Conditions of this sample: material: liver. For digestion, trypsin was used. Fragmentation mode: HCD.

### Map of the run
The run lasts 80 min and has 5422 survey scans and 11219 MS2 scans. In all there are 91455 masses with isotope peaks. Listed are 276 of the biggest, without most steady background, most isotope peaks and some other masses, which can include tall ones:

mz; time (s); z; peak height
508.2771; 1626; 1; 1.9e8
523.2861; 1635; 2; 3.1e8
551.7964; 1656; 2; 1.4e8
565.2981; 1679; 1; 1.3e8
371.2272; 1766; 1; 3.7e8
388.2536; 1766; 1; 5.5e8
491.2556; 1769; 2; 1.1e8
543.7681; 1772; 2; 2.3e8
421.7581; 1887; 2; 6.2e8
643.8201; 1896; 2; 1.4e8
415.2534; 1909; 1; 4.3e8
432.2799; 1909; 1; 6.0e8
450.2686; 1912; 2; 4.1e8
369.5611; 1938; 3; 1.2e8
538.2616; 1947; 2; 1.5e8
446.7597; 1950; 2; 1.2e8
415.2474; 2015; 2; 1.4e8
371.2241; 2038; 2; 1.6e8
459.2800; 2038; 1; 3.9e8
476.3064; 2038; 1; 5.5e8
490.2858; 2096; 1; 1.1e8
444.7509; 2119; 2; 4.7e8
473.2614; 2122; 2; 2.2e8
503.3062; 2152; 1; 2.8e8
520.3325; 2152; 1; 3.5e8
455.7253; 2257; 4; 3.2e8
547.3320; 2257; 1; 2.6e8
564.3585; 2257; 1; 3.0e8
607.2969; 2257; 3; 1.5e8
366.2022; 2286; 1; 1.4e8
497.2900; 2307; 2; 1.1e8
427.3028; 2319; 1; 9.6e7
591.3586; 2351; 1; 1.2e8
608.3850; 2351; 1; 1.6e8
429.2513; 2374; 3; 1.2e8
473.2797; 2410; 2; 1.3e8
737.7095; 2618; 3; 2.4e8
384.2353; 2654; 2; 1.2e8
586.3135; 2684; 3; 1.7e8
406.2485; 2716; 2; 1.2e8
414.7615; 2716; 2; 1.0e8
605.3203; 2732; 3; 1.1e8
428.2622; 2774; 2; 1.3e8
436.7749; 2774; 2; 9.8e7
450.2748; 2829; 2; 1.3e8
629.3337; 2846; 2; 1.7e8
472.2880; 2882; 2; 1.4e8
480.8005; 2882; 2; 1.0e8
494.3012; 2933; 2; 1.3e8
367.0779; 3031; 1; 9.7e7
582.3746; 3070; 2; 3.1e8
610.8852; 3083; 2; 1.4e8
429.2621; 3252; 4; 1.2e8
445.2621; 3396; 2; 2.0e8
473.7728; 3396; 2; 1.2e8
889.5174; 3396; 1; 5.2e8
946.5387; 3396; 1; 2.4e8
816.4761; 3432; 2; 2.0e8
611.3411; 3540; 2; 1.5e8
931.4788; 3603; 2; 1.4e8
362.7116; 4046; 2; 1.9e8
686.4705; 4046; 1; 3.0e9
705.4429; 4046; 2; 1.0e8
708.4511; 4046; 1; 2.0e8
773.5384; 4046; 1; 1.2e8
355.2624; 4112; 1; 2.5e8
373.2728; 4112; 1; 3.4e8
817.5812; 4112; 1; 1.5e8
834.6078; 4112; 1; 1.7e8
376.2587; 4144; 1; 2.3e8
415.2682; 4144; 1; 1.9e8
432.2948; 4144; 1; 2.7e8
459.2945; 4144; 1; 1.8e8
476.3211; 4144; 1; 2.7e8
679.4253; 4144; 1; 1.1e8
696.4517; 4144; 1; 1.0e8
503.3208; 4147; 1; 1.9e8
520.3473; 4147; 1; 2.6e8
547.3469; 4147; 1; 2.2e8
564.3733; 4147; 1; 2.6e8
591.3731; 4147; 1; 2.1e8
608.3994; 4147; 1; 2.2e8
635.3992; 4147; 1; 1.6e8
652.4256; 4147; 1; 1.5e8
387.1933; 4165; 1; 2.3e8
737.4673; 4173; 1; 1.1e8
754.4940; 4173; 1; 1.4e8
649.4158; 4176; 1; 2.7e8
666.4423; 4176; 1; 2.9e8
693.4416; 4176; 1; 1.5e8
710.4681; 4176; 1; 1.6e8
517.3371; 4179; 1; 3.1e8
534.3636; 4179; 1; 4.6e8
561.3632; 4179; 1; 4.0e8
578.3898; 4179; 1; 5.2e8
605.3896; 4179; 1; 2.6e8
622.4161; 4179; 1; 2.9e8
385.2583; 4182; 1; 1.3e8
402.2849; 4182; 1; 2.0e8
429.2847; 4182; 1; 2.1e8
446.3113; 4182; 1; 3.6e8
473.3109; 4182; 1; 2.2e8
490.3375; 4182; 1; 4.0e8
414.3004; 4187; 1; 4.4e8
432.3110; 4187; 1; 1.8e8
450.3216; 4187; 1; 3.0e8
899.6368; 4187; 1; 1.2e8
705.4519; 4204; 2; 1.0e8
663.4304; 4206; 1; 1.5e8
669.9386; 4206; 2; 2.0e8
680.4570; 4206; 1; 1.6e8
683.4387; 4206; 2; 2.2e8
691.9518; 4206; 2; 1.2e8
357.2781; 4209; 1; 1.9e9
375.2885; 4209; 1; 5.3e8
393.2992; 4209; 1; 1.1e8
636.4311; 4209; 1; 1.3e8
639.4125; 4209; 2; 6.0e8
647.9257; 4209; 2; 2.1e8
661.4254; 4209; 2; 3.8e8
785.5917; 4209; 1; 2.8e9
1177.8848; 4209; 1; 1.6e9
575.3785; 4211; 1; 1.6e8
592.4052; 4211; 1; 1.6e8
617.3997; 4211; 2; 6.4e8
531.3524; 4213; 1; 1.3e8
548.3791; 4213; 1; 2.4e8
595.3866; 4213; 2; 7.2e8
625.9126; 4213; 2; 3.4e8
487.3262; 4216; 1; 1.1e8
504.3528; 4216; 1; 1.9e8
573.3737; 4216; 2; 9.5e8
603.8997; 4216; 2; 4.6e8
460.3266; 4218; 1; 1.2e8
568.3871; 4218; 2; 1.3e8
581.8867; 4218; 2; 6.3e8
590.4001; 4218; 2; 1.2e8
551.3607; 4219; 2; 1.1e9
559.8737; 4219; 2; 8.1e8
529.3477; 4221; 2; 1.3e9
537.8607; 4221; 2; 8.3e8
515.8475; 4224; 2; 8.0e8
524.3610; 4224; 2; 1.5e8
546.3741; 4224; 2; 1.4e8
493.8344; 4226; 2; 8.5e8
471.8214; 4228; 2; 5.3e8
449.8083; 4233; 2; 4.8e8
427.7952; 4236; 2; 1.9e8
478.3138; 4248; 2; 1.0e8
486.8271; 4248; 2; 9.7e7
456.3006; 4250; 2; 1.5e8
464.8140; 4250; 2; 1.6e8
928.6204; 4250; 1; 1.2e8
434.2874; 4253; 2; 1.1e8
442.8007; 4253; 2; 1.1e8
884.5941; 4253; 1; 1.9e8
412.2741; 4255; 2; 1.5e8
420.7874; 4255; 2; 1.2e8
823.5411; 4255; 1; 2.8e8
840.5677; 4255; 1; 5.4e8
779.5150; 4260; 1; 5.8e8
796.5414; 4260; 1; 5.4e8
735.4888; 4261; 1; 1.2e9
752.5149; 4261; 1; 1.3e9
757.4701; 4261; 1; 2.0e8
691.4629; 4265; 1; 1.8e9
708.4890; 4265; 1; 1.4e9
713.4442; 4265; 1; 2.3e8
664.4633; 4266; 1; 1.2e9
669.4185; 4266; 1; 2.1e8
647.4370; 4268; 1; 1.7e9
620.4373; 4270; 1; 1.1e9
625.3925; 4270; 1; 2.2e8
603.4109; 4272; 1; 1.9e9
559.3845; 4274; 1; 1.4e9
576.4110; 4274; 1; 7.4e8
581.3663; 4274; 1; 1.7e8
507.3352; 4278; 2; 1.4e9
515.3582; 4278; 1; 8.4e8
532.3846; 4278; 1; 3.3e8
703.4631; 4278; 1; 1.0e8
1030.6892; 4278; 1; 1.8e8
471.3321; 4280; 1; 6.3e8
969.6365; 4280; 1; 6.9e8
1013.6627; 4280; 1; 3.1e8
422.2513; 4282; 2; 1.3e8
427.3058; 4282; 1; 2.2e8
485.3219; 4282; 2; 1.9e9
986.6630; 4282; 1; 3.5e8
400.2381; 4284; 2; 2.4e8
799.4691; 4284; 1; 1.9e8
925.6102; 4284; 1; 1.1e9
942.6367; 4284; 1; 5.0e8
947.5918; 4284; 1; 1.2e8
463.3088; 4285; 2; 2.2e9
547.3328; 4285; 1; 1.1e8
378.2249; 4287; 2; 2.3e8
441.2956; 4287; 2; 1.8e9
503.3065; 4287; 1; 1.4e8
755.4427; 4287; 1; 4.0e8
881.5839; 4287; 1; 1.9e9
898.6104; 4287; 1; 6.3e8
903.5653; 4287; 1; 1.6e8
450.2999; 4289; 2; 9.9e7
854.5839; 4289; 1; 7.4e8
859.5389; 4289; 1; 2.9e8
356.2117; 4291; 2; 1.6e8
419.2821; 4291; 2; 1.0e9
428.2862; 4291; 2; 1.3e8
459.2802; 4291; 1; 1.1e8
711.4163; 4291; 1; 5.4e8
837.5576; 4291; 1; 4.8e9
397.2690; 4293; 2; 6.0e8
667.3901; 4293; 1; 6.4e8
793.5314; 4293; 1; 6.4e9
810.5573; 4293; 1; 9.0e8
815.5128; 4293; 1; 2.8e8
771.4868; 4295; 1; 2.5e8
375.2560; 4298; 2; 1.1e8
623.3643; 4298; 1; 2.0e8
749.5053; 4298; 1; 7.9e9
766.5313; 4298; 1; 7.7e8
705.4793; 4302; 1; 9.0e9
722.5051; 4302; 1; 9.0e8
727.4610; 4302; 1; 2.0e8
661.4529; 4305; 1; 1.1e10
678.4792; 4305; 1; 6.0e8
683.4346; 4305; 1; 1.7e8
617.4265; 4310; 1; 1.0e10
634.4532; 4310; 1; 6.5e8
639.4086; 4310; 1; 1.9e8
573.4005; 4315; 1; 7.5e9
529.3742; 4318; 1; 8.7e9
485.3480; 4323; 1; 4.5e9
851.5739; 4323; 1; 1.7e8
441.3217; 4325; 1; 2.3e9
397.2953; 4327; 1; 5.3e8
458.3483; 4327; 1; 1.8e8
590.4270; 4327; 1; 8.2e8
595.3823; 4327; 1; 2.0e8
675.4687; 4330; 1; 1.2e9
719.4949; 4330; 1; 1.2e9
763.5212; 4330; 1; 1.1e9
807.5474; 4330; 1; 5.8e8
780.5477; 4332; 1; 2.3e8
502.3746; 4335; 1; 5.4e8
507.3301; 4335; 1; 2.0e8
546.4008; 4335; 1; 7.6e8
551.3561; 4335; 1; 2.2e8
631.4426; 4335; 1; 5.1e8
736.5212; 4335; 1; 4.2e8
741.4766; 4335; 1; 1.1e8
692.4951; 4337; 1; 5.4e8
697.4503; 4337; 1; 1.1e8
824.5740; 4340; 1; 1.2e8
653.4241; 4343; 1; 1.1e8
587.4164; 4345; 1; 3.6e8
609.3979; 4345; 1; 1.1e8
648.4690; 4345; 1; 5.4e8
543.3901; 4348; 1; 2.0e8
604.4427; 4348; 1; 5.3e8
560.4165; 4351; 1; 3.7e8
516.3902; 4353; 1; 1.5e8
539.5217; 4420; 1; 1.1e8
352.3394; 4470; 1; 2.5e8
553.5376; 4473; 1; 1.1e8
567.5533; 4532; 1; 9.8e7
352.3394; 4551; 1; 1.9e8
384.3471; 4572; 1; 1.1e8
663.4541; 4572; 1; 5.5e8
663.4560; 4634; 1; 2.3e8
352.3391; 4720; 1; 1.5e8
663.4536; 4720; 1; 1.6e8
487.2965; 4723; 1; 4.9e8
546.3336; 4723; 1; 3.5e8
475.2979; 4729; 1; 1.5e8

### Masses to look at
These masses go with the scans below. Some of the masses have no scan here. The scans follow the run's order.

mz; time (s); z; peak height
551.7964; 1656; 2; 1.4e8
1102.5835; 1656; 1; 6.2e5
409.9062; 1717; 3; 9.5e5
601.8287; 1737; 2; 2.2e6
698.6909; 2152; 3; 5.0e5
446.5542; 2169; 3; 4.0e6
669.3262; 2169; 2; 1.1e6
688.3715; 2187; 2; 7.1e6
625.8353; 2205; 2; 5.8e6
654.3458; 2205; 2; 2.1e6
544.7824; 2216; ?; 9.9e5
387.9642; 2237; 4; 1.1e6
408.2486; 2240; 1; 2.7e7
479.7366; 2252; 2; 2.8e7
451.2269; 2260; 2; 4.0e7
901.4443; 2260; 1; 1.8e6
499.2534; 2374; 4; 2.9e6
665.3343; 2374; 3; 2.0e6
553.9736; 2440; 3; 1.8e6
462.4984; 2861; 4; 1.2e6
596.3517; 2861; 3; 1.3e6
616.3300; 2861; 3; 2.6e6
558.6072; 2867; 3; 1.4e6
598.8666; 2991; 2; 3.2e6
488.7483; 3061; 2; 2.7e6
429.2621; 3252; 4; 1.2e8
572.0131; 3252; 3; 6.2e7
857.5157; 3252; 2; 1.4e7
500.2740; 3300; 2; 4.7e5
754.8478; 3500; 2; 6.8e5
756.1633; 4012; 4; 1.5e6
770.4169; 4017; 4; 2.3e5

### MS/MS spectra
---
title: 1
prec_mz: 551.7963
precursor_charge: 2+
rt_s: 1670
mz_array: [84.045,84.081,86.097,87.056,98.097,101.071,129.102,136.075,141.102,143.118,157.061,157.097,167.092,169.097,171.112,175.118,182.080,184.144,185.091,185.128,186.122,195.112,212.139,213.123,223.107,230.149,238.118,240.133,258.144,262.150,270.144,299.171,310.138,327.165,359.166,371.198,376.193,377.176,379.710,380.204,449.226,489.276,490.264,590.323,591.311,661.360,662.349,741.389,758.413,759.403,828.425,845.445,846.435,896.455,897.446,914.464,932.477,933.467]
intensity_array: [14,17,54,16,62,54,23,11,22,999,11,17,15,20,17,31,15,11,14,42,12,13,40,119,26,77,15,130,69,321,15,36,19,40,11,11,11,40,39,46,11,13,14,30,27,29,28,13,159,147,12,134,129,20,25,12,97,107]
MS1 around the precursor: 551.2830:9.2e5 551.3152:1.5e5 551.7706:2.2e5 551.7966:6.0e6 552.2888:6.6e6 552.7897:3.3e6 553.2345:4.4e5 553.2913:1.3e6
Assigned peaks: 175.118 y1 +R | 262.150 y2 +S | 376.193 y3 +N | 489.276 y4 +L | 590.323 y5 +T | 661.360 y6 +A | 758.413 y7 +P | 379.710 y7^2 | 845.445 y8 +S | 932.477 y9 +S | 171.112 b1 +[Carbamidomethyl]-L | 258.144 b2 +S | 359.166 y3-NH3 | 741.389 y7-NH3 | 371.198 y7-NH3^2 | 828.425 y8-NH3 | 914.464 y9-H2O | 240.133 b2-H2O | 327.165 b3-H2O | 143.118 a1 | 230.149 a2 | 141.102 int. PA-CO | 157.097 int. SP-CO | 169.097 int. PA | 185.091 int. SP | 270.144 int. PAT | 86.097 immonium L/I | 87.056 immonium N
Peptide: [Carbamidomethyl]-LSSPATLNSR
P(correct): 0.85

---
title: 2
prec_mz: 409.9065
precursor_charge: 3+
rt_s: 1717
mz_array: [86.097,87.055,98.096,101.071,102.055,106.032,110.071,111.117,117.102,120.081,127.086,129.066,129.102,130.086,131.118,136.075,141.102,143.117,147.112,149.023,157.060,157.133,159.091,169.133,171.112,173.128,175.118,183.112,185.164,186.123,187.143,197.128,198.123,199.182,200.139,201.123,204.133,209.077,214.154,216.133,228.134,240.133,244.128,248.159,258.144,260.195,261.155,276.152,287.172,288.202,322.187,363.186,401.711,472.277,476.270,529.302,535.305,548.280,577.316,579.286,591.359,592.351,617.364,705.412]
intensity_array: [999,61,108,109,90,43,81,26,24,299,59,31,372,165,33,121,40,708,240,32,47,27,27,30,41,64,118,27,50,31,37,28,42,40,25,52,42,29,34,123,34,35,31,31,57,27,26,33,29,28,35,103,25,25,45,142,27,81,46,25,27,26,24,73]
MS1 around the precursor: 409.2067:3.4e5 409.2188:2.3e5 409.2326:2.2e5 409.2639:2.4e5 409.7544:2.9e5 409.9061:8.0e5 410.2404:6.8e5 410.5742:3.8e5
Assigned peaks: 147.112 y1 +K | 276.152 y2 +E | 363.186 y3 +S | 476.270 y4 +L | 577.316 y5 +T | 472.277 y8^2 +RPL | 529.302 y9^2 +N | 171.112 b1 +[Carbamidomethyl]-L | 129.102 y1-H2O | 130.086 y1-NH3 | 258.144 y2-H2O | 143.117 a1 | 173.128 int. LS-CO | 183.112 int. LS-H2O | 201.123 int. LS | 86.097 immonium L/I | 87.055 immonium N | 102.055 immonium E
Peptide: [Carbamidomethyl]-LNRPLTLSEK
P(correct): 0.85

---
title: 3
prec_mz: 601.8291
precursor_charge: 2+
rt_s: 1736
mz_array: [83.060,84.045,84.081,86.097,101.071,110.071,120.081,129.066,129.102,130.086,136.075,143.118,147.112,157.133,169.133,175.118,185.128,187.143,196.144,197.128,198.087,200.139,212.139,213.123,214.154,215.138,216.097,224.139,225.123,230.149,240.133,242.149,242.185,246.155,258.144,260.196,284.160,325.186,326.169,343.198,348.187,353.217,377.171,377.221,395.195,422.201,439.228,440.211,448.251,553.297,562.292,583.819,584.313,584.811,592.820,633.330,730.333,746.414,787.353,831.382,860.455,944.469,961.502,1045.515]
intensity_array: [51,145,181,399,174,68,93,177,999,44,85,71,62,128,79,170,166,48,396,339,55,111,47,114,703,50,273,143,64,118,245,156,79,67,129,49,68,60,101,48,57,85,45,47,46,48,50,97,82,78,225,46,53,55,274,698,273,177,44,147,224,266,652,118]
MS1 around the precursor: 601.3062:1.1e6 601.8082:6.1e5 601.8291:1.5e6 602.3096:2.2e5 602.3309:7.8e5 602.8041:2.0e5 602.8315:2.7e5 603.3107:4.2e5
Assigned peaks: 175.118 y1 +R | 448.251 y4 +ATT | 562.292 y5 +N | 633.330 y6 +A | 746.414 y7 +I | 860.455 y8 +N | 961.502 y9 +T | 242.149 b2 +QI | 343.198 b3 +T | 944.469 y9-NH3 | 224.139 b2-H2O | 225.123 b2-NH3 | 325.186 b3-H2O | 326.169 b3-NH3 | 439.228 b4-H2O | 440.211 b4-NH3 | 553.297 b5-NH3 | 101.071 a1 | 214.154 a2 | 592.820 precursor-H2O^2 | 157.133 int. IA-CO | 185.128 int. IA | 187.143 int. IT-CO | 197.128 int. IT-H2O | 198.087 int. TN-H2O | 215.138 int. IT | 216.097 int. TN | 84.045 immonium Q-NH3 | 86.097 immonium L/I
Peptide: QITNIANATTR
P(correct): 0.99

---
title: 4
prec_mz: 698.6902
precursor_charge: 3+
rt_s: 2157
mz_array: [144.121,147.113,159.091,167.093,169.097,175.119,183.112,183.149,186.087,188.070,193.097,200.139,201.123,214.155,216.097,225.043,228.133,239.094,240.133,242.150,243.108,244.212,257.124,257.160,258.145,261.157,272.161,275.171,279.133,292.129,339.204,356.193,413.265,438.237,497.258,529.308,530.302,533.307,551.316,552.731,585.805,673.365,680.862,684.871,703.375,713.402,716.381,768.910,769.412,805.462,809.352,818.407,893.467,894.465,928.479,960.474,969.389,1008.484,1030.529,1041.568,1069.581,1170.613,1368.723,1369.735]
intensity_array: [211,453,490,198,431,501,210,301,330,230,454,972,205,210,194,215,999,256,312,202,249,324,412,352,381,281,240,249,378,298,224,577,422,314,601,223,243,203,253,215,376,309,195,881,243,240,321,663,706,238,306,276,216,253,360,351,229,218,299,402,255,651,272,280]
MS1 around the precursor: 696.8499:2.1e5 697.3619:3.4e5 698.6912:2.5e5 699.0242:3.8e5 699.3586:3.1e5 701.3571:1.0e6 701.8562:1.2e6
Assigned peaks: 147.113 y1 +K | 275.171 y2 +Q | 438.237 y3 +Y | 551.316 y4 +I | 893.467 y7 +QVD | 1030.529 y8 +H | 1368.723 y11 +PLQ | 684.871 y11^2 | 768.910 y13^2 +PA | 228.133 b2 +[Carbamidomethyl]-LG | 356.193 b3 +Q | 257.160 y2-H2O | 258.145 y2-NH3 | 533.307 y4-H2O | 200.139 a2 | 339.204 int. PLQ | 769.412 y13^2 M+1 | 1369.735 y11 M+1
Peptide: [Carbamidomethyl]-LGQSDPAPLQHQVDIYQK
P(correct): 0.75

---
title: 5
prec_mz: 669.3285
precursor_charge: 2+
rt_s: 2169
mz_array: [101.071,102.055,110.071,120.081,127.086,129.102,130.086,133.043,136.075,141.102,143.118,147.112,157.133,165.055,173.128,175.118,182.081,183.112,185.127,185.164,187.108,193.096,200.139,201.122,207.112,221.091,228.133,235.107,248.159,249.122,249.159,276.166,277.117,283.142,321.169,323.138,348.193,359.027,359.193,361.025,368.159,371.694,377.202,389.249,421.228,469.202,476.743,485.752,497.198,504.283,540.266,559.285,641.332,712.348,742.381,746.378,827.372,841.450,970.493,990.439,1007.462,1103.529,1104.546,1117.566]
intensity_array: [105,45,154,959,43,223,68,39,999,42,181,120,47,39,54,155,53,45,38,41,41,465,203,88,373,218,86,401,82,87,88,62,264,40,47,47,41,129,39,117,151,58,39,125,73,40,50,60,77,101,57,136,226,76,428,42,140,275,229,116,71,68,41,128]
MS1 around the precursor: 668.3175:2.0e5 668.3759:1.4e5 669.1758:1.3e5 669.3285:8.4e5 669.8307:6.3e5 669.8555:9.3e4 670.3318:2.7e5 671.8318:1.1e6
Assigned peaks: 175.118 y1 +R | 276.166 y2 +T | 389.249 y3 +I | 641.332 y5 +HD | 321.169 y5^2 | 742.381 y6 +T | 371.694 y6^2 | 841.450 y7 +V | 421.228 y7^2 | 970.493 y8 +E | 485.752 y8^2 | 1117.566 y9 +F | 559.285 y9^2 | 221.091 b2 +GY | 368.159 b3 +F | 497.198 b4 +E | 476.743 y8-H2O^2 | 193.096 a2 | 173.128 int. VT-CO | 183.112 int. VT-H2O | 201.122 int. VT | 249.122 int. FE-CO | 277.117 int. FE | 102.055 immonium E | 110.071 immonium H | 120.081 immonium F | 136.075 immonium Y
Peptide: GYFEVTHDITR
P(correct): 0.99

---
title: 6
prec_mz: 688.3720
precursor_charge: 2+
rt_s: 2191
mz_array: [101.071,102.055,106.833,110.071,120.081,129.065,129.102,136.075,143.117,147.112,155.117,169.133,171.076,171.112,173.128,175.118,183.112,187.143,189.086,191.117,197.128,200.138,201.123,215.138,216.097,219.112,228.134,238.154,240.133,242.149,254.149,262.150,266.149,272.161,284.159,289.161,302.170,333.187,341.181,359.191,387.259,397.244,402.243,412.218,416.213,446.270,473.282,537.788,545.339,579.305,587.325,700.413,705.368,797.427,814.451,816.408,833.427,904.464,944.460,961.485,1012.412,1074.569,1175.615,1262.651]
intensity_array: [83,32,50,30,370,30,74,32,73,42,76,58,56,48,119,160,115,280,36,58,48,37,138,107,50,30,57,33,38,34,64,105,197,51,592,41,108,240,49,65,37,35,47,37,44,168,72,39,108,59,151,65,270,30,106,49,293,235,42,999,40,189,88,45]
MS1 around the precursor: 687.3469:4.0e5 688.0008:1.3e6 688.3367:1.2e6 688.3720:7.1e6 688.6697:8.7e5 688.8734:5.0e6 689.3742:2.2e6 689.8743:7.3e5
Assigned peaks: 175.118 y1 +R | 262.150 y2 +S | 333.187 y3 +A | 446.270 y4 +I | 545.339 y5 +V | 705.368 y6 +C[Carbamidomethyl] | 833.427 y7 +Q | 904.464 y8 +A | 961.485 y9 +G | 1074.569 y10 +L | 537.788 y10^2 | 1175.615 y11 +T | 1262.651 y12 +S | 201.123 b2 +LS | 302.170 b3 +T | 816.408 y7-NH3 | 944.460 y9-NH3 | 579.305 y11-H2O^2 | 183.112 b2-H2O | 284.159 b3-H2O | 397.244 b4-H2O | 173.128 a2 | 129.065 int. GA | 143.117 int. LG-CO | 171.076 int. ST-H2O | 171.112 int. LG | 187.143 int. TL-CO | 189.086 int. ST | 197.128 int. TL-H2O | 215.138 int. TL | 242.149 int. LGA | 254.149 int. TLG-H2O | 272.161 int. TLG | 359.191 int. STLG | 101.071 immonium Q
Peptide: LSTLGAQC[Carbamidomethyl]VIASR
P(correct): 0.99

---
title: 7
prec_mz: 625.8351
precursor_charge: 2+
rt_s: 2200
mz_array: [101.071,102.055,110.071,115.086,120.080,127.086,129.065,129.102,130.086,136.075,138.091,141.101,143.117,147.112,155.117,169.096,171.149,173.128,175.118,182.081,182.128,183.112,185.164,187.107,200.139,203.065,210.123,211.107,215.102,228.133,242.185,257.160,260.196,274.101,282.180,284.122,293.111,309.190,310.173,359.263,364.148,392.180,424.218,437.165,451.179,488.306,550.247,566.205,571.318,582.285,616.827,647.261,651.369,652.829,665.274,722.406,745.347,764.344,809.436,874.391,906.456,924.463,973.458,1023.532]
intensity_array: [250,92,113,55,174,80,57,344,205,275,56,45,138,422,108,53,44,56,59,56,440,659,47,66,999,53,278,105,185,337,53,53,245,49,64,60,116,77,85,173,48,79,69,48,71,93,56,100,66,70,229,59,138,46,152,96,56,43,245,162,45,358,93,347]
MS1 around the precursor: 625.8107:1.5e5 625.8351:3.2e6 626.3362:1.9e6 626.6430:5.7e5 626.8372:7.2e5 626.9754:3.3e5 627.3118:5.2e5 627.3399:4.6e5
Assigned peaks: 147.112 y1 +K | 260.196 y2 +I | 359.263 y3 +V | 488.306 y4 +E | 651.369 y5 +Y | 722.406 y6 +A | 809.436 y7 +S | 924.463 y8 +D | 1023.532 y9 +V | 228.133 b2 +QV | 129.102 y1-H2O | 130.086 y1-NH3 | 242.185 y2-H2O | 906.456 y8-H2O | 210.123 b2-H2O | 211.107 b2-NH3 | 309.190 b3-H2O | 310.173 b3-NH3 | 424.218 b4-H2O | 582.285 b6-H2O | 745.347 b7-H2O | 874.391 b8-H2O | 973.458 b9-H2O | 101.071 a1 | 200.139 a2 | 616.827 precursor-H2O^2 | 187.107 int. VD-CO | 203.065 int. DS | 215.102 int. VD | 274.101 int. DSA | 293.111 int. YE | 364.148 int. AYE | 392.180 int. YEV | 437.165 int. DSAY | 451.179 int. SAYE | 102.055 immonium E | 136.075 immonium Y
Peptide: QVVDSAYEVIK
P(correct): 0.99

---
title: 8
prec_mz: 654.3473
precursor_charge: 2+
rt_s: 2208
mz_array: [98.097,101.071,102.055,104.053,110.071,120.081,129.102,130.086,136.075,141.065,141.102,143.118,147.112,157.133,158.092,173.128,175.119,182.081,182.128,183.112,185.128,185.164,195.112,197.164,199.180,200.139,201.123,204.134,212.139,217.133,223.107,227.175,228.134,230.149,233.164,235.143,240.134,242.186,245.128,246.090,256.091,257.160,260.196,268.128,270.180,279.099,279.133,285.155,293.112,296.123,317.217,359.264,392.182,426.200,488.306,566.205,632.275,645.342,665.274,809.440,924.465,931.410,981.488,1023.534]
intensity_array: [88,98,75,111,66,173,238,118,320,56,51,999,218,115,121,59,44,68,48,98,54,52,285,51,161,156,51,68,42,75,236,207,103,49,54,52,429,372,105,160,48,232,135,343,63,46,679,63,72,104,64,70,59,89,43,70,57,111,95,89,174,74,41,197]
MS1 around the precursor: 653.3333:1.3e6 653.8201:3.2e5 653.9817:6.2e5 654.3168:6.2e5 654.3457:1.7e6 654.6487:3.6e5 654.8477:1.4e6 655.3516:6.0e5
Against scan 7, the neutral mass is about 57.02 Da heavier. Shared peaks include scan 7's y1, y2, y3, y4, y7, y8 and y9. Shifted by that mass: that scan's b2 to 285.155.
Assigned peaks: 147.112 y1 +K | 260.196 y2 +I | 359.264 y3 +V | 488.306 y4 +E | 809.440 y7 +SAY | 924.465 y8 +D | 1023.534 y9 +V | 285.155 b2 +[Carbamidomethyl]-QV | 129.102 y1-H2O | 130.086 y1-NH3 | 242.186 y2-H2O | 268.128 b2-NH3 | 931.410 b8-H2O | 158.092 a1 | 257.160 a2 | 645.342 precursor-H2O^2 | 392.182 int. YEV | 101.071 immonium Q | 102.055 immonium E | 136.075 immonium Y
Peptide: [Carbamidomethyl]-QVVDSAYEVIK
P(correct): 0.60

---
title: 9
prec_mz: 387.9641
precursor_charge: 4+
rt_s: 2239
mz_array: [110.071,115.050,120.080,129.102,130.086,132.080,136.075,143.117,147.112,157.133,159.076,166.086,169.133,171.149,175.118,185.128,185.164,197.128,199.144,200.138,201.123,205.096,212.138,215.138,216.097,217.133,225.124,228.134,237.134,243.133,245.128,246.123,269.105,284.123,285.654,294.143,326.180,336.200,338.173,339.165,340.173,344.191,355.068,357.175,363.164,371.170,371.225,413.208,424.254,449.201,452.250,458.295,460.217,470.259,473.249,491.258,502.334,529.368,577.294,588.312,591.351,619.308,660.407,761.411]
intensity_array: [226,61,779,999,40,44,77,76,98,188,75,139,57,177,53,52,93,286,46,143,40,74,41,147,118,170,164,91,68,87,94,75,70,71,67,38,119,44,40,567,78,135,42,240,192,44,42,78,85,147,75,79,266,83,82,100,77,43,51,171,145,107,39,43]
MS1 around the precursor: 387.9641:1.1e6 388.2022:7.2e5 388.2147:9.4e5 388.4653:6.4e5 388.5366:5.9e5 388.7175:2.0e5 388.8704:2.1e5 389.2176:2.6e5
Assigned peaks: 166.086 y1 +F | 449.201 y4 +PGE | 577.294 y5 +K | 761.411 y7 +AL | 619.308 y11^2 | 413.208 y11^3 | 185.164 a2 | 284.123 int. PGE | 336.200 int. VVH | 110.071 immonium H | 120.080 immonium F
Peptide: IVVHMAHALKPGEF
P(correct): 0.80

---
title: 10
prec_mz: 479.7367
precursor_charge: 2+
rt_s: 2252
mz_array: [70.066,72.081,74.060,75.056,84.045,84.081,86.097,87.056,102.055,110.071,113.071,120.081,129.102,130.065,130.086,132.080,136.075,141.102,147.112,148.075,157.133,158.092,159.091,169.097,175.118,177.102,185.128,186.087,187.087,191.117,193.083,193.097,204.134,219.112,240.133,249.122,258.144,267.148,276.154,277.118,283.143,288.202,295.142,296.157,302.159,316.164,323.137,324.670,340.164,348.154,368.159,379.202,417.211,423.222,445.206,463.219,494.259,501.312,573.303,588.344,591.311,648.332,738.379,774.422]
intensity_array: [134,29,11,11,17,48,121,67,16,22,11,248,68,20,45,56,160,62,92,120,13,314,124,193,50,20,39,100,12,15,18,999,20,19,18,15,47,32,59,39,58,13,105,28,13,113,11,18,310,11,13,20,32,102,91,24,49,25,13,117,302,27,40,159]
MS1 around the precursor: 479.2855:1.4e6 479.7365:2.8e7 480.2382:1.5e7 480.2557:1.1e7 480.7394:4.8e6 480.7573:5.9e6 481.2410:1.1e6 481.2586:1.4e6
Assigned peaks: none made
Peptide: no confident match

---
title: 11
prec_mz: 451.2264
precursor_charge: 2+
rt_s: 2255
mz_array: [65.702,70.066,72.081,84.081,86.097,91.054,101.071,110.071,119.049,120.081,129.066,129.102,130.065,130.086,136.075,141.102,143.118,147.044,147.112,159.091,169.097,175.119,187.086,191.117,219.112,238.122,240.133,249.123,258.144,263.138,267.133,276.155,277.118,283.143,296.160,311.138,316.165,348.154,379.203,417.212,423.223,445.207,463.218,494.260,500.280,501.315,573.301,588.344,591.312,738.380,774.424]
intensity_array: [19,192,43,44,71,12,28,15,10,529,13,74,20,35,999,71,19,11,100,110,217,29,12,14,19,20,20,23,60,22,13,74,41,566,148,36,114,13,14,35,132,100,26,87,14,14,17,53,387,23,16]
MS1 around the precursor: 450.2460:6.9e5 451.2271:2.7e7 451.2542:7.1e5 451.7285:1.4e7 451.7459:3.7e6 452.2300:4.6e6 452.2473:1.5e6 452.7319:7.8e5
Assigned peaks: 147.112 y1 +K | 276.155 y2 +E | 423.223 y3 +F | 494.260 y4 +A | 591.312 y5 +P | 296.160 y5^2 | 738.380 y6 +F | 311.138 b2 +YF | 129.102 y1-H2O | 130.086 y1-NH3 | 258.144 y2-H2O | 573.301 y5-H2O | 283.143 a2 | 141.102 int. PA-CO | 169.097 int. PA | 191.117 int. AF-CO | 219.112 int. AF | 249.123 int. FE-CO | 277.118 int. FE | 316.165 int. FPA | 348.154 int. AFE | 445.207 int. PAFE | 70.066 immonium P | 84.081 immonium K-NH3 | 120.081 immonium F | 136.075 immonium Y
Peptide: YFPAFEK
P(correct): 0.99

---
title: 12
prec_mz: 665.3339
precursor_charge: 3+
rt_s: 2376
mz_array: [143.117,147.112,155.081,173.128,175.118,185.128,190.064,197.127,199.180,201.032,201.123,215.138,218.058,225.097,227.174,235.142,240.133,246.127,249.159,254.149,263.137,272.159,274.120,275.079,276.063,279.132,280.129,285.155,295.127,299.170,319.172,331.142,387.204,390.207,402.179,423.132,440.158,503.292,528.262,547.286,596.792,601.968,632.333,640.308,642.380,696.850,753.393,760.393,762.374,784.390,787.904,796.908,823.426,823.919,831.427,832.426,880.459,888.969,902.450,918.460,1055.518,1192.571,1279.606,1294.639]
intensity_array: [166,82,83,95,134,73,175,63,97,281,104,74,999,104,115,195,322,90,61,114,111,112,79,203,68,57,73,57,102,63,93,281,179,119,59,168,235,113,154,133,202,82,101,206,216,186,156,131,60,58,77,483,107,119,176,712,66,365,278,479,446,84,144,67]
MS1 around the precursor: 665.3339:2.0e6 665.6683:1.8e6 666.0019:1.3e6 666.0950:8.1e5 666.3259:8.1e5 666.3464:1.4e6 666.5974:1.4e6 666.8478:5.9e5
Assigned peaks: 175.118 y1 +R | 319.172 y3 +GS | 390.207 y4 +A | 503.292 y5 +L | 632.333 y6 +E | 760.393 y7 +Q | 831.427 y8 +A | 918.460 y9 +S | 1055.518 y10 +H | 528.262 y10^2 | 1192.571 y11 +H | 596.792 y11^2 | 1279.606 y12 +S | 640.308 y12^2 | 696.850 y13^2 +L | 753.393 y14^2 +L | 796.908 y15^2 +S | 832.426 y16^2 +A | 888.969 y17^2 +L | 218.058 b2 +GC[Carbamidomethyl] | 331.142 b3 +L | 402.179 b4 +A | 787.904 y15-H2O^2 | 823.426 y16-H2O^2 | 823.919 y16-NH3^2 | 880.459 y17-NH3^2 | 190.064 a2 | 173.128 int. SL-CO | 185.128 int. LA | 199.180 int. LL-CO | 201.123 int. SL | 225.097 int. SH | 227.174 int. LL | 246.127 int. C[Carbamidomethyl]L-CO | 254.149 int. LAS-H2O | 272.159 int. LAS | 274.120 int. C[Carbamidomethyl]L
Peptide: GC[Carbamidomethyl]LASLLSHHSAQELAGSR
P(correct): 0.99

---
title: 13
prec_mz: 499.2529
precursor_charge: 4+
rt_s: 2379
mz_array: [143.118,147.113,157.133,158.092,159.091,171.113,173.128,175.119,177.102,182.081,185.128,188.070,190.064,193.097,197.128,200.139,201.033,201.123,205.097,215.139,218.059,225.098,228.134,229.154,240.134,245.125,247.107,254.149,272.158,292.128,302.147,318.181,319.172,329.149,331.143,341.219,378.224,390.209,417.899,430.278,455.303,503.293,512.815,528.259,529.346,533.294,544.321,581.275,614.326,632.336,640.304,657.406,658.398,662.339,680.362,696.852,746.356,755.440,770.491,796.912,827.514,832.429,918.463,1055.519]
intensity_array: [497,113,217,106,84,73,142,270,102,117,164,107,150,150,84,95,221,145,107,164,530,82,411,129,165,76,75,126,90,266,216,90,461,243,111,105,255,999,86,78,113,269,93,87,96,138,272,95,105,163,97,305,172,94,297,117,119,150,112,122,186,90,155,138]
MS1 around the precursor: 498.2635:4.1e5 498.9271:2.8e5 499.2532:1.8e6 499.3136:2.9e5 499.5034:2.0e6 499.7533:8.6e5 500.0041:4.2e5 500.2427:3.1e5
Same neutral mass as scan 12, at another charge and at about the same time. The peaks in common include scan 12's y6, y9, y10, y10^2, y12^2, y13^2, y15^2 and y16^2.
Assigned peaks: 175.119 y1 +R | 319.172 y3 +GS | 390.209 y4 +A | 503.293 y5 +L | 632.336 y6 +E | 918.463 y9 +SAQ | 1055.519 y10 +H | 528.259 y10^2 | 640.304 y12^2 +SH | 696.852 y13^2 +L | 796.912 y15^2 +SL | 832.429 y16^2 +A | 218.059 b2 +GC[Carbamidomethyl] | 331.143 b3 +L | 746.356 b14^2 | 158.092 y1-NH3 | 245.125 y2-NH3 | 302.147 y3-NH3 | 614.326 y6-H2O | 190.064 a2 | 254.149 int. LAS-H2O | 272.158 int. LAS
Peptide: GC[Carbamidomethyl]LASLLSHHSAQELAGSR
P(correct): 0.99

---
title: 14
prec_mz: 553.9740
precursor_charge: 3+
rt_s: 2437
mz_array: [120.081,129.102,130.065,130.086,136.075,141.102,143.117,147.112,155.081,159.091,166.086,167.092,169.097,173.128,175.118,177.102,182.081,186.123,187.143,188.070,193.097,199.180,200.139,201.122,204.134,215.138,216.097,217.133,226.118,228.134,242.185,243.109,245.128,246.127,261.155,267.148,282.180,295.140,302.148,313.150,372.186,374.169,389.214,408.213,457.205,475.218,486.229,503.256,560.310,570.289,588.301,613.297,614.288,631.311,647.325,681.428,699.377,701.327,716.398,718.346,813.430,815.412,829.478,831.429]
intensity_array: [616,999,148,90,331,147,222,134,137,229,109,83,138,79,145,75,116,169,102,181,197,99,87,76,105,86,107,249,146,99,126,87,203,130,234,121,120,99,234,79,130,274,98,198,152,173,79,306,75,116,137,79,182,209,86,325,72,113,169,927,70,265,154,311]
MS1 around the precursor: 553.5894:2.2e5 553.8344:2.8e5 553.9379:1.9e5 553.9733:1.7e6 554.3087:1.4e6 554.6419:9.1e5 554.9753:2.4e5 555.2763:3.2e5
Assigned peaks: 147.112 y1 +K | 204.134 y2 +G | 261.155 y3 +G | 389.214 y4 +Q | 503.256 y5 +N | 631.311 y6 +Q | 718.346 y7 +S | 831.429 y8 +L | 242.185 b2 +LK | 716.398 b6 | 829.478 b7 +L | 129.102 y1-H2O | 130.086 y1-NH3 | 186.123 y2-H2O | 372.186 y4-NH3 | 486.229 y5-NH3 | 614.288 y6-NH3 | 243.109 int. QGG | 374.169 int. PFE | 475.218 int. PFET | 588.301 int. PFETL | 120.081 immonium F
Peptide: LKPFETLLSQNQGGK
P(correct): 0.99

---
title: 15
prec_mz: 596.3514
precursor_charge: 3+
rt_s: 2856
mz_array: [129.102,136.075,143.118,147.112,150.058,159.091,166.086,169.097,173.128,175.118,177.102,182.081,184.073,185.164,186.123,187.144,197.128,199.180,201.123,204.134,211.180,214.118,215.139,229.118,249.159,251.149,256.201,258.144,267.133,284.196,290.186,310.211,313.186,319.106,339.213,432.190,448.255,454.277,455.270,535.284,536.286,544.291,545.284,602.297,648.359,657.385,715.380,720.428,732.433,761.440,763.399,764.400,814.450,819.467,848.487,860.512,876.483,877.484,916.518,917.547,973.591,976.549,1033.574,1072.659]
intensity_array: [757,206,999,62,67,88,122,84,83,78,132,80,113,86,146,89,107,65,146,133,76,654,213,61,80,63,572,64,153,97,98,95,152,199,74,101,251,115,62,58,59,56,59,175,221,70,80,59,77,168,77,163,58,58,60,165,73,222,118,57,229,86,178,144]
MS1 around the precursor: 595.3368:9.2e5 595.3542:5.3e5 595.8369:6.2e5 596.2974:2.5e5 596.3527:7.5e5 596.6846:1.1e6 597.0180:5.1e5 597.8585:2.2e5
Assigned peaks: 147.112 y1 +K | 204.134 y2 +G | 454.277 y4 +HL | 648.359 y6 +GH | 761.440 y7 +L | 860.512 y8 +V | 973.591 y9 +I | 1072.659 y10 +V | 284.196 b2 +[Carbamidomethyl]-LL | 602.297 b5 +GNM[Oxidation] | 715.380 b6 +I | 814.450 b7 +V | 129.102 y1-H2O | 186.123 y2-H2O | 143.118 a1 | 256.201 a2 | 319.106 int. GNM[Oxidation] | 432.190 int. LGNM[Oxidation]
Peptide: [Carbamidomethyl]-LLGNM[Oxidation]IVIVLGHHLGK
P(correct): 0.70

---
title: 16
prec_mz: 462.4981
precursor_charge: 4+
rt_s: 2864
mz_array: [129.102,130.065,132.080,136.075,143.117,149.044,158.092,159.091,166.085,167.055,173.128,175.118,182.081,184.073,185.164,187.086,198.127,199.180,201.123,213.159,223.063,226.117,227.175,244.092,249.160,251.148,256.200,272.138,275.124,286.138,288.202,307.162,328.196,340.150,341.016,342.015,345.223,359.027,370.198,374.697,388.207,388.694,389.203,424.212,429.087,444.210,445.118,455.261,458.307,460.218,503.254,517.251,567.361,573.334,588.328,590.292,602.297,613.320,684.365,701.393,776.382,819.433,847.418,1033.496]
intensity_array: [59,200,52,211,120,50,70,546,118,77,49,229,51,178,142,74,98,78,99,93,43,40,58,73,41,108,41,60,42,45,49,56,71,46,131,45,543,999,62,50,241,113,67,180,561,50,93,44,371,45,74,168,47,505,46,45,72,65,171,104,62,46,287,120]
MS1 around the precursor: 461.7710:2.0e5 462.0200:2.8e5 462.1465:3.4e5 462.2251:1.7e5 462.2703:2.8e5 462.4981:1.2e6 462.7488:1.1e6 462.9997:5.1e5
Assigned peaks: 175.118 y1 +R | 288.202 y2 +L | 345.223 y3 +G | 458.307 y4 +L | 573.334 y5 +D | 701.393 y6 +Q | 251.148 b2 +IH | 388.207 b3 +H | 613.320 b5 +PQ | 307.162 b5^2 | 776.382 b6 +Y | 388.694 b6^2 | 847.418 b7 +A | 424.212 b7^2 | 1033.496 b8 +W | 517.251 b8^2 | 158.092 y1-NH3 | 328.196 y3-NH3 | 684.365 y6-NH3 | 370.198 b3-H2O | 226.117 int. PQ | 244.092 int. QD | 275.124 int. HH | 286.138 int. DLG | 460.218 int. PQYA | 136.075 immonium Y | 159.091 immonium W
Peptide: IHHPQYAWLQDLGLR
P(correct): 0.99

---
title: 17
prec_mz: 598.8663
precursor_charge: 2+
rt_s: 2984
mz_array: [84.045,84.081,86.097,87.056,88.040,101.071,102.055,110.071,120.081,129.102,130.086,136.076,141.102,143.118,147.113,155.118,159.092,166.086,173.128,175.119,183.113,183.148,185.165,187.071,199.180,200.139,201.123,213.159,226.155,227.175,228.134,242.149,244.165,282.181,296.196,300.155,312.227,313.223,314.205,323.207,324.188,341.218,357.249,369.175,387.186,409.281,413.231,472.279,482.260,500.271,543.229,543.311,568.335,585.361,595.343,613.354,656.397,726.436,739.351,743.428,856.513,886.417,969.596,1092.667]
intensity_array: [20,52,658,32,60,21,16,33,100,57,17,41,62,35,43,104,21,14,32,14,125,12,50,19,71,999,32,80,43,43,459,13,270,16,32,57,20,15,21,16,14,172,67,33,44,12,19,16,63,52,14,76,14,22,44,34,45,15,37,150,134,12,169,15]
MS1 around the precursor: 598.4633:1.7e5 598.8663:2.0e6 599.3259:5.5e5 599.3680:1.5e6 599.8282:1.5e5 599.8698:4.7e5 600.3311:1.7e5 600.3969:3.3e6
Assigned peaks: 147.113 y1 +K | 244.165 y2 +P | 357.249 y3 +L | 543.311 y5 +GE | 656.397 y6 +I | 743.428 y7 +S | 856.513 y8 +L | 969.596 y9 +L | 228.134 b2 +NI | 341.218 b3 +L | 129.102 y1-H2O | 130.086 y1-NH3 | 226.155 y2-H2O | 323.207 b3-H2O | 324.188 b3-NH3 | 87.056 a1 | 200.139 a2 | 313.223 a3 | 173.128 int. LS-CO | 183.113 int. LS-H2O | 187.071 int. GE | 199.180 int. IL-CO | 201.123 int. LS | 227.175 int. IL | 296.196 int. LLS-H2O | 300.155 int. IGE | 314.205 int. LLS | 387.186 int. SIGE | 84.045 immonium E-H2O | 84.081 immonium K-NH3 | 86.097 immonium L/I | 102.055 immonium E
Peptide: NILLSIGELPK
P(correct): 0.99

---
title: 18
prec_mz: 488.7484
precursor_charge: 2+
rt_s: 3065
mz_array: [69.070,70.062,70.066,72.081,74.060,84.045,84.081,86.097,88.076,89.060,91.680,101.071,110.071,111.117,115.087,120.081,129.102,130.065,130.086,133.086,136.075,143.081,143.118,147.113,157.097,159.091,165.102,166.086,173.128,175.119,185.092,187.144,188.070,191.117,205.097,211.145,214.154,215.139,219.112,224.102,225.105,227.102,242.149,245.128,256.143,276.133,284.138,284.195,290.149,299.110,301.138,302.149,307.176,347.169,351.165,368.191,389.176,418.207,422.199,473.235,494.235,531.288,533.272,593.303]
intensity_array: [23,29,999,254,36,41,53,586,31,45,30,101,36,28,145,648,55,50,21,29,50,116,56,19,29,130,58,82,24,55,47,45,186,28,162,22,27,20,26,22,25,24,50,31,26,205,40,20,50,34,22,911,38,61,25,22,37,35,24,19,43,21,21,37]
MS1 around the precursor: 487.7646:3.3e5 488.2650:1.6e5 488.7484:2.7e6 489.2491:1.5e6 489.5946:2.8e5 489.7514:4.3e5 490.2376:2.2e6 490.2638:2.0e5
Assigned peaks: 205.097 y1 +W | 302.149 y2 +P | 143.081 b2 +AA | 290.149 b3 +F | 418.207 b4 +Q | 531.288 b5 +L | 284.138 y2-H2O | 115.087 a2 | 157.097 int. SP-CO | 185.092 int. SP | 191.117 int. AF-CO | 214.154 int. QL-CO | 219.112 int. AF | 242.149 int. QL | 276.133 int. FQ | 347.169 int. AFQ | 70.066 immonium P | 84.045 immonium Q-NH3 | 86.097 immonium L/I | 101.071 immonium Q | 120.081 immonium F | 159.091 immonium W
Peptide: AAFQLGSPW
P(correct): 0.99

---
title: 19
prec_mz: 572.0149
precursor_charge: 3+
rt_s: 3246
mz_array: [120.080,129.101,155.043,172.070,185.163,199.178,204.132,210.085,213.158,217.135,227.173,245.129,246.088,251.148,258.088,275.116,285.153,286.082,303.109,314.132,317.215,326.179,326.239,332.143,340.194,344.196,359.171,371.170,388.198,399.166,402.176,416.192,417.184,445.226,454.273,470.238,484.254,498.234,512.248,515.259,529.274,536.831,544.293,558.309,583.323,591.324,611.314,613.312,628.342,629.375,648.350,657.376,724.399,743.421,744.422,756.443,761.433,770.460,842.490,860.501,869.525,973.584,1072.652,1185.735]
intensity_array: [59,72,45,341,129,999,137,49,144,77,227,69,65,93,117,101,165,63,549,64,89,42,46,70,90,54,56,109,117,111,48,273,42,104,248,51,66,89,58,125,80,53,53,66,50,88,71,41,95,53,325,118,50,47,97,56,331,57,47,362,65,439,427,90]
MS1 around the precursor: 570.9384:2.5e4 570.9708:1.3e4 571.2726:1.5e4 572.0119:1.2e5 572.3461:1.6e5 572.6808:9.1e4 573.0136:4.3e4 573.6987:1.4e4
Assigned peaks: 204.132 y2 +GK | 317.215 y3 +L | 454.273 y4 +H | 591.324 y5 +H | 648.350 y6 +G | 761.433 y7 +L | 860.501 y8 +V | 973.584 y9 +I | 1072.652 y10 +V | 536.831 y10^2 | 1185.735 y11 +I | 744.422 y14^2 +GNM | 227.173 b2 +LL | 529.274 b5 +GNM | 129.101 y1-H2O | 512.248 b5-NH3 | 724.399 b7-NH3 | 199.178 a2 | 172.070 int. GN | 185.163 int. IV-CO | 213.158 int. IV | 217.135 int. MI-CO | 245.129 int. MI | 246.088 int. NM | 251.148 int. HL | 285.153 int. LGN | 303.109 int. GNM | 326.239 int. IVI | 332.143 int. GHH | 344.196 int. MIV | 359.171 int. NMI | 416.192 int. LGNM | 445.226 int. LGHH
Peptide: LLGNMIVIVLGHHLGK
P(correct): 0.90

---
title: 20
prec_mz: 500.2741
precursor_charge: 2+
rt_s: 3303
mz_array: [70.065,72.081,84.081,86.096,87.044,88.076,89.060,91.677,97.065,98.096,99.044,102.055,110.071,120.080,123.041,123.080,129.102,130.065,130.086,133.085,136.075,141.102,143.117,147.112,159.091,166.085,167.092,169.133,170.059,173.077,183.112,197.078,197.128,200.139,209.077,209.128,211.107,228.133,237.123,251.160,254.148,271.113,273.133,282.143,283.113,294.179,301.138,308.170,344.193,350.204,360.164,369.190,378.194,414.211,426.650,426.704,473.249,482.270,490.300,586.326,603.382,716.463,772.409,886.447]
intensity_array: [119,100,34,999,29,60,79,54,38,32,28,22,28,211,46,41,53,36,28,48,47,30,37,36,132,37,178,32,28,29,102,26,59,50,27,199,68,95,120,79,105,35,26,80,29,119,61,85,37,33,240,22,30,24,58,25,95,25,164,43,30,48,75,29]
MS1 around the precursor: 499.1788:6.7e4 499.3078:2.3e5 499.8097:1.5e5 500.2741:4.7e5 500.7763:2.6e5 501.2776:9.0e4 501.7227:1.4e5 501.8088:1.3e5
Assigned peaks: 360.164 y3 +HFG | 473.249 y4 +L | 586.326 y5 +I | 772.409 y6 +W | 886.447 y7 +N | 228.133 b2 +LN | 414.211 b3 +W | 211.107 b2-NH3 | 200.139 a2 | 86.096 immonium L/I | 110.071 immonium H | 120.080 immonium F | 159.091 immonium W
Peptide: LNWILHFG
P(correct): 0.98

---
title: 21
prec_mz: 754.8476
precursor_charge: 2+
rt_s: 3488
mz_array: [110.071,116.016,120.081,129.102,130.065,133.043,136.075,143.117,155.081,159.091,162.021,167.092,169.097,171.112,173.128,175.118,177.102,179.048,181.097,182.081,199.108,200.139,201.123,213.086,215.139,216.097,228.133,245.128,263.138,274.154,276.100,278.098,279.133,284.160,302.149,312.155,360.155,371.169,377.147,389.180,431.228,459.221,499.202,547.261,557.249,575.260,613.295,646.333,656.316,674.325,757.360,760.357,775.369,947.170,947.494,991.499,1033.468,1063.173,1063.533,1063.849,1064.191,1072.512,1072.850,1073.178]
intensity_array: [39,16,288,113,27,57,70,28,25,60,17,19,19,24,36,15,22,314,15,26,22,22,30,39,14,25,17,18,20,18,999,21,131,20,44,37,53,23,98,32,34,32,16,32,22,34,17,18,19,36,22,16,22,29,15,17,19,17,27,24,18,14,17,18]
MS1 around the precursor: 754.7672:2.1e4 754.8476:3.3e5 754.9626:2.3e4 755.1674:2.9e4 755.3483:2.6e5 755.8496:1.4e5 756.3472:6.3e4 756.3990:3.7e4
Assigned peaks: 179.048 y1 +C[Carbamidomethyl] | 276.100 y2 +P | 377.147 y3 +T | 245.128 b2 +FP | 360.155 b3 +D | 459.221 b4 +V | 613.295 b6 +PG | 760.357 b7 +F | 1033.468 b9 +SW | 431.228 a4 | 155.081 int. PG | 171.112 int. TP-CO | 173.128 int. VT-CO | 181.097 int. TP-H2O | 199.108 int. TP | 201.123 int. VT | 213.086 int. PD | 302.149 int. PGF | 312.155 int. PDV | 389.180 int. PGFS | 575.260 int. PGFSW | 674.325 int. PGFSWV | 120.081 immonium F | 133.043 immonium C(cam) | 159.091 immonium W
Peptide: FPDVPGFSWVTPC[Carbamidomethyl]
P(correct): 0.99

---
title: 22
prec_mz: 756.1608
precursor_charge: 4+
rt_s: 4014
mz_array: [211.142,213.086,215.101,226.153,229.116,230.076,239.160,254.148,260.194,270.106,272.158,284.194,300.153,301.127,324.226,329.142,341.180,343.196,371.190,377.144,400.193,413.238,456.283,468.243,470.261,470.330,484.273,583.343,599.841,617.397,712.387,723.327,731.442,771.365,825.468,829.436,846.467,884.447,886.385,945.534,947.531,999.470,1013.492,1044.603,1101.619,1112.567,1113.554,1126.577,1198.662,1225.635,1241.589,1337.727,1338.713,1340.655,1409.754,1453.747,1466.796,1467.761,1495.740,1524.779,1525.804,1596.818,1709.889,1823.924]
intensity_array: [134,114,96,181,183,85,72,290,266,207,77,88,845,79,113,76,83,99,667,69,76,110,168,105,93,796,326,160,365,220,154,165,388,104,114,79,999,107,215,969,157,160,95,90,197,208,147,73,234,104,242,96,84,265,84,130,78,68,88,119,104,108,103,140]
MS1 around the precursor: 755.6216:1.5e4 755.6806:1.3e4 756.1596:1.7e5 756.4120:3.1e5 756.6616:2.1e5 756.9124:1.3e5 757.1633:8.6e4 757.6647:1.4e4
Assigned peaks: 260.194 y2 +LK | 470.330 y4 +PL | 617.397 y5 +F | 731.442 y6 +N | 846.467 y7 +D | 945.534 y8 +V | 1044.603 y9 +V | 1198.662 y11 +PG | 599.841 y11^2 | 300.153 b3 +ADI | 371.190 b4 +A | 484.273 b5 +L | 583.343 b6 +V | 712.387 b7 +E | 825.468 b8 +L | 1101.619 b10 +LY | 1337.727 b12 +HV | 1466.796 b13 +E | 1823.924 b16 +ELD | 829.436 y7-NH3 | 1409.754 y13-NH3 | 272.158 a3 | 343.196 a4 | 211.142 int. PL | 213.086 int. DP | 215.101 int. VD | 229.116 int. DI | 230.076 int. DN | 254.148 int. PGV | 270.106 int. DPG | 284.194 int. ALV | 301.127 int. YH | 324.226 int. PLL | 329.142 int. VDN | 377.144 int. DNF | 400.193 int. YHV | 413.238 int. DIAL | 468.243 int. PGVVD
Peptide: ADIALVELLYHVEELDPGVVDNFPLLK
P(correct): 0.99

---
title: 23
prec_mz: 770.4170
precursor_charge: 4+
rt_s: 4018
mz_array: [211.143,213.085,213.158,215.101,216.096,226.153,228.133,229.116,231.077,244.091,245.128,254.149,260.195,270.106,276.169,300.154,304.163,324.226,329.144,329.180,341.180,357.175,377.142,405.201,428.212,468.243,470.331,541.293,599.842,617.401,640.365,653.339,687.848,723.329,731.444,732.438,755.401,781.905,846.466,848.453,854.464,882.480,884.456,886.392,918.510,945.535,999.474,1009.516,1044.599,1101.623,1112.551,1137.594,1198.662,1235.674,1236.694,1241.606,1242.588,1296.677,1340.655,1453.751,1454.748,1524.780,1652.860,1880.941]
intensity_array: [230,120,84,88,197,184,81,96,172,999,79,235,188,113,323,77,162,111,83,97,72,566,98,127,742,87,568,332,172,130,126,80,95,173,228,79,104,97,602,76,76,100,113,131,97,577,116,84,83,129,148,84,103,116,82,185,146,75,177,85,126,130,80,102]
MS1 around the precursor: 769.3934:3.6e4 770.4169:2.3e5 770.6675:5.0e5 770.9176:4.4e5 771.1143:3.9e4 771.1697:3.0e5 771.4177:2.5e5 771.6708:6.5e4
Relative to scan 22, the neutral mass is about 57.02 Da heavier. The peaks in common include scan 22's y4, y5, y6, y7, y8, y9, y11 and y11^2. Moved by the same mass: that scan's b3 to 357.175, b4 to 428.212, b5 to 541.293, b6 to 640.365, b8 to 882.480.
Assigned peaks: 260.195 y2 +LK | 470.331 y4 +PL | 617.401 y5 +F | 731.444 y6 +N | 846.466 y7 +D | 945.535 y8 +V | 1044.599 y9 +V | 1101.623 y10 +G | 1198.662 y11 +P | 599.842 y11^2 | 244.091 b2 +[Carbamidomethyl]-AD | 357.175 b3 +I | 428.212 b4 +A | 541.293 b5 +L | 640.365 b6 +V | 882.480 b8 +EL | 1652.860 b14 | 1880.941 b16 +LD | 1296.677 y12-NH3 | 216.096 a2 | 329.180 a3 | 211.143 int. PL | 213.085 int. DP | 213.158 int. LV | 215.101 int. VD | 229.116 int. DI | 245.128 int. FP | 254.149 int. PGV | 270.106 int. DPG | 300.154 int. DIA | 324.226 int. PLL | 329.144 int. VDN | 377.142 int. DNF | 468.243 int. PGVVD
Peptide: [Carbamidomethyl]-ADIALVELLYHVEELDPGVVDNFPLLK
P(correct): 0.75

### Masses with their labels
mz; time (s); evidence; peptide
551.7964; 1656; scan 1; [Carbamidomethyl]-LSSPATLNSR
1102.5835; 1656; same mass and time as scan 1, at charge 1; [Carbamidomethyl]-LSSPATLNSR
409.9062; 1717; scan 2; [Carbamidomethyl]-LNRPLTLSEK
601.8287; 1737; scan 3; QITNIANATTR
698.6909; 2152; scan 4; [Carbamidomethyl]-LGQSDPAPLQHQVDIYQK (uncertain)
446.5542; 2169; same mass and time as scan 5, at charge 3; GYFEVTHDITR
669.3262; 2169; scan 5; GYFEVTHDITR
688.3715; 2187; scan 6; LSTLGAQC[Carbamidomethyl]VIASR
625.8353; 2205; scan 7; QVVDSAYEVIK
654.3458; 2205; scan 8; [Carbamidomethyl]-QVVDSAYEVIK (uncertain)
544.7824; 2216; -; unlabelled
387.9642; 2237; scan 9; IVVHMAHALKPGEF (uncertain)
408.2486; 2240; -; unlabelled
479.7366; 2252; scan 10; unlabelled
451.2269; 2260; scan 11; YFPAFEK
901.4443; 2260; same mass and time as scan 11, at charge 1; YFPAFEK
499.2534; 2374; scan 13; GC[Carbamidomethyl]LASLLSHHSAQELAGSR
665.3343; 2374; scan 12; GC[Carbamidomethyl]LASLLSHHSAQELAGSR
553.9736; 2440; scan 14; LKPFETLLSQNQGGK
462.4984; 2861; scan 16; IHHPQYAWLQDLGLR
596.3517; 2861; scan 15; [Carbamidomethyl]-LLGNM[Oxidation]IVIVLGHHLGK (uncertain)
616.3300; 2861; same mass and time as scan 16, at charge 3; IHHPQYAWLQDLGLR
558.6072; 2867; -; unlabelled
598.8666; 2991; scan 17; NILLSIGELPK
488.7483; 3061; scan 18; AAFQLGSPW
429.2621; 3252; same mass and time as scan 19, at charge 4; LLGNMIVIVLGHHLGK
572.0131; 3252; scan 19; LLGNMIVIVLGHHLGK
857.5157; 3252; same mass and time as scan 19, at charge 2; LLGNMIVIVLGHHLGK
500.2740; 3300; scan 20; LNWILHFG
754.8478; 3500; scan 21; FPDVPGFSWVTPC[Carbamidomethyl]
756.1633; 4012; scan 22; ADIALVELLYHVEELDPGVVDNFPLLK
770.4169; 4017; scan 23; [Carbamidomethyl]-ADIALVELLYHVEELDPGVVDNFPLLK (uncertain)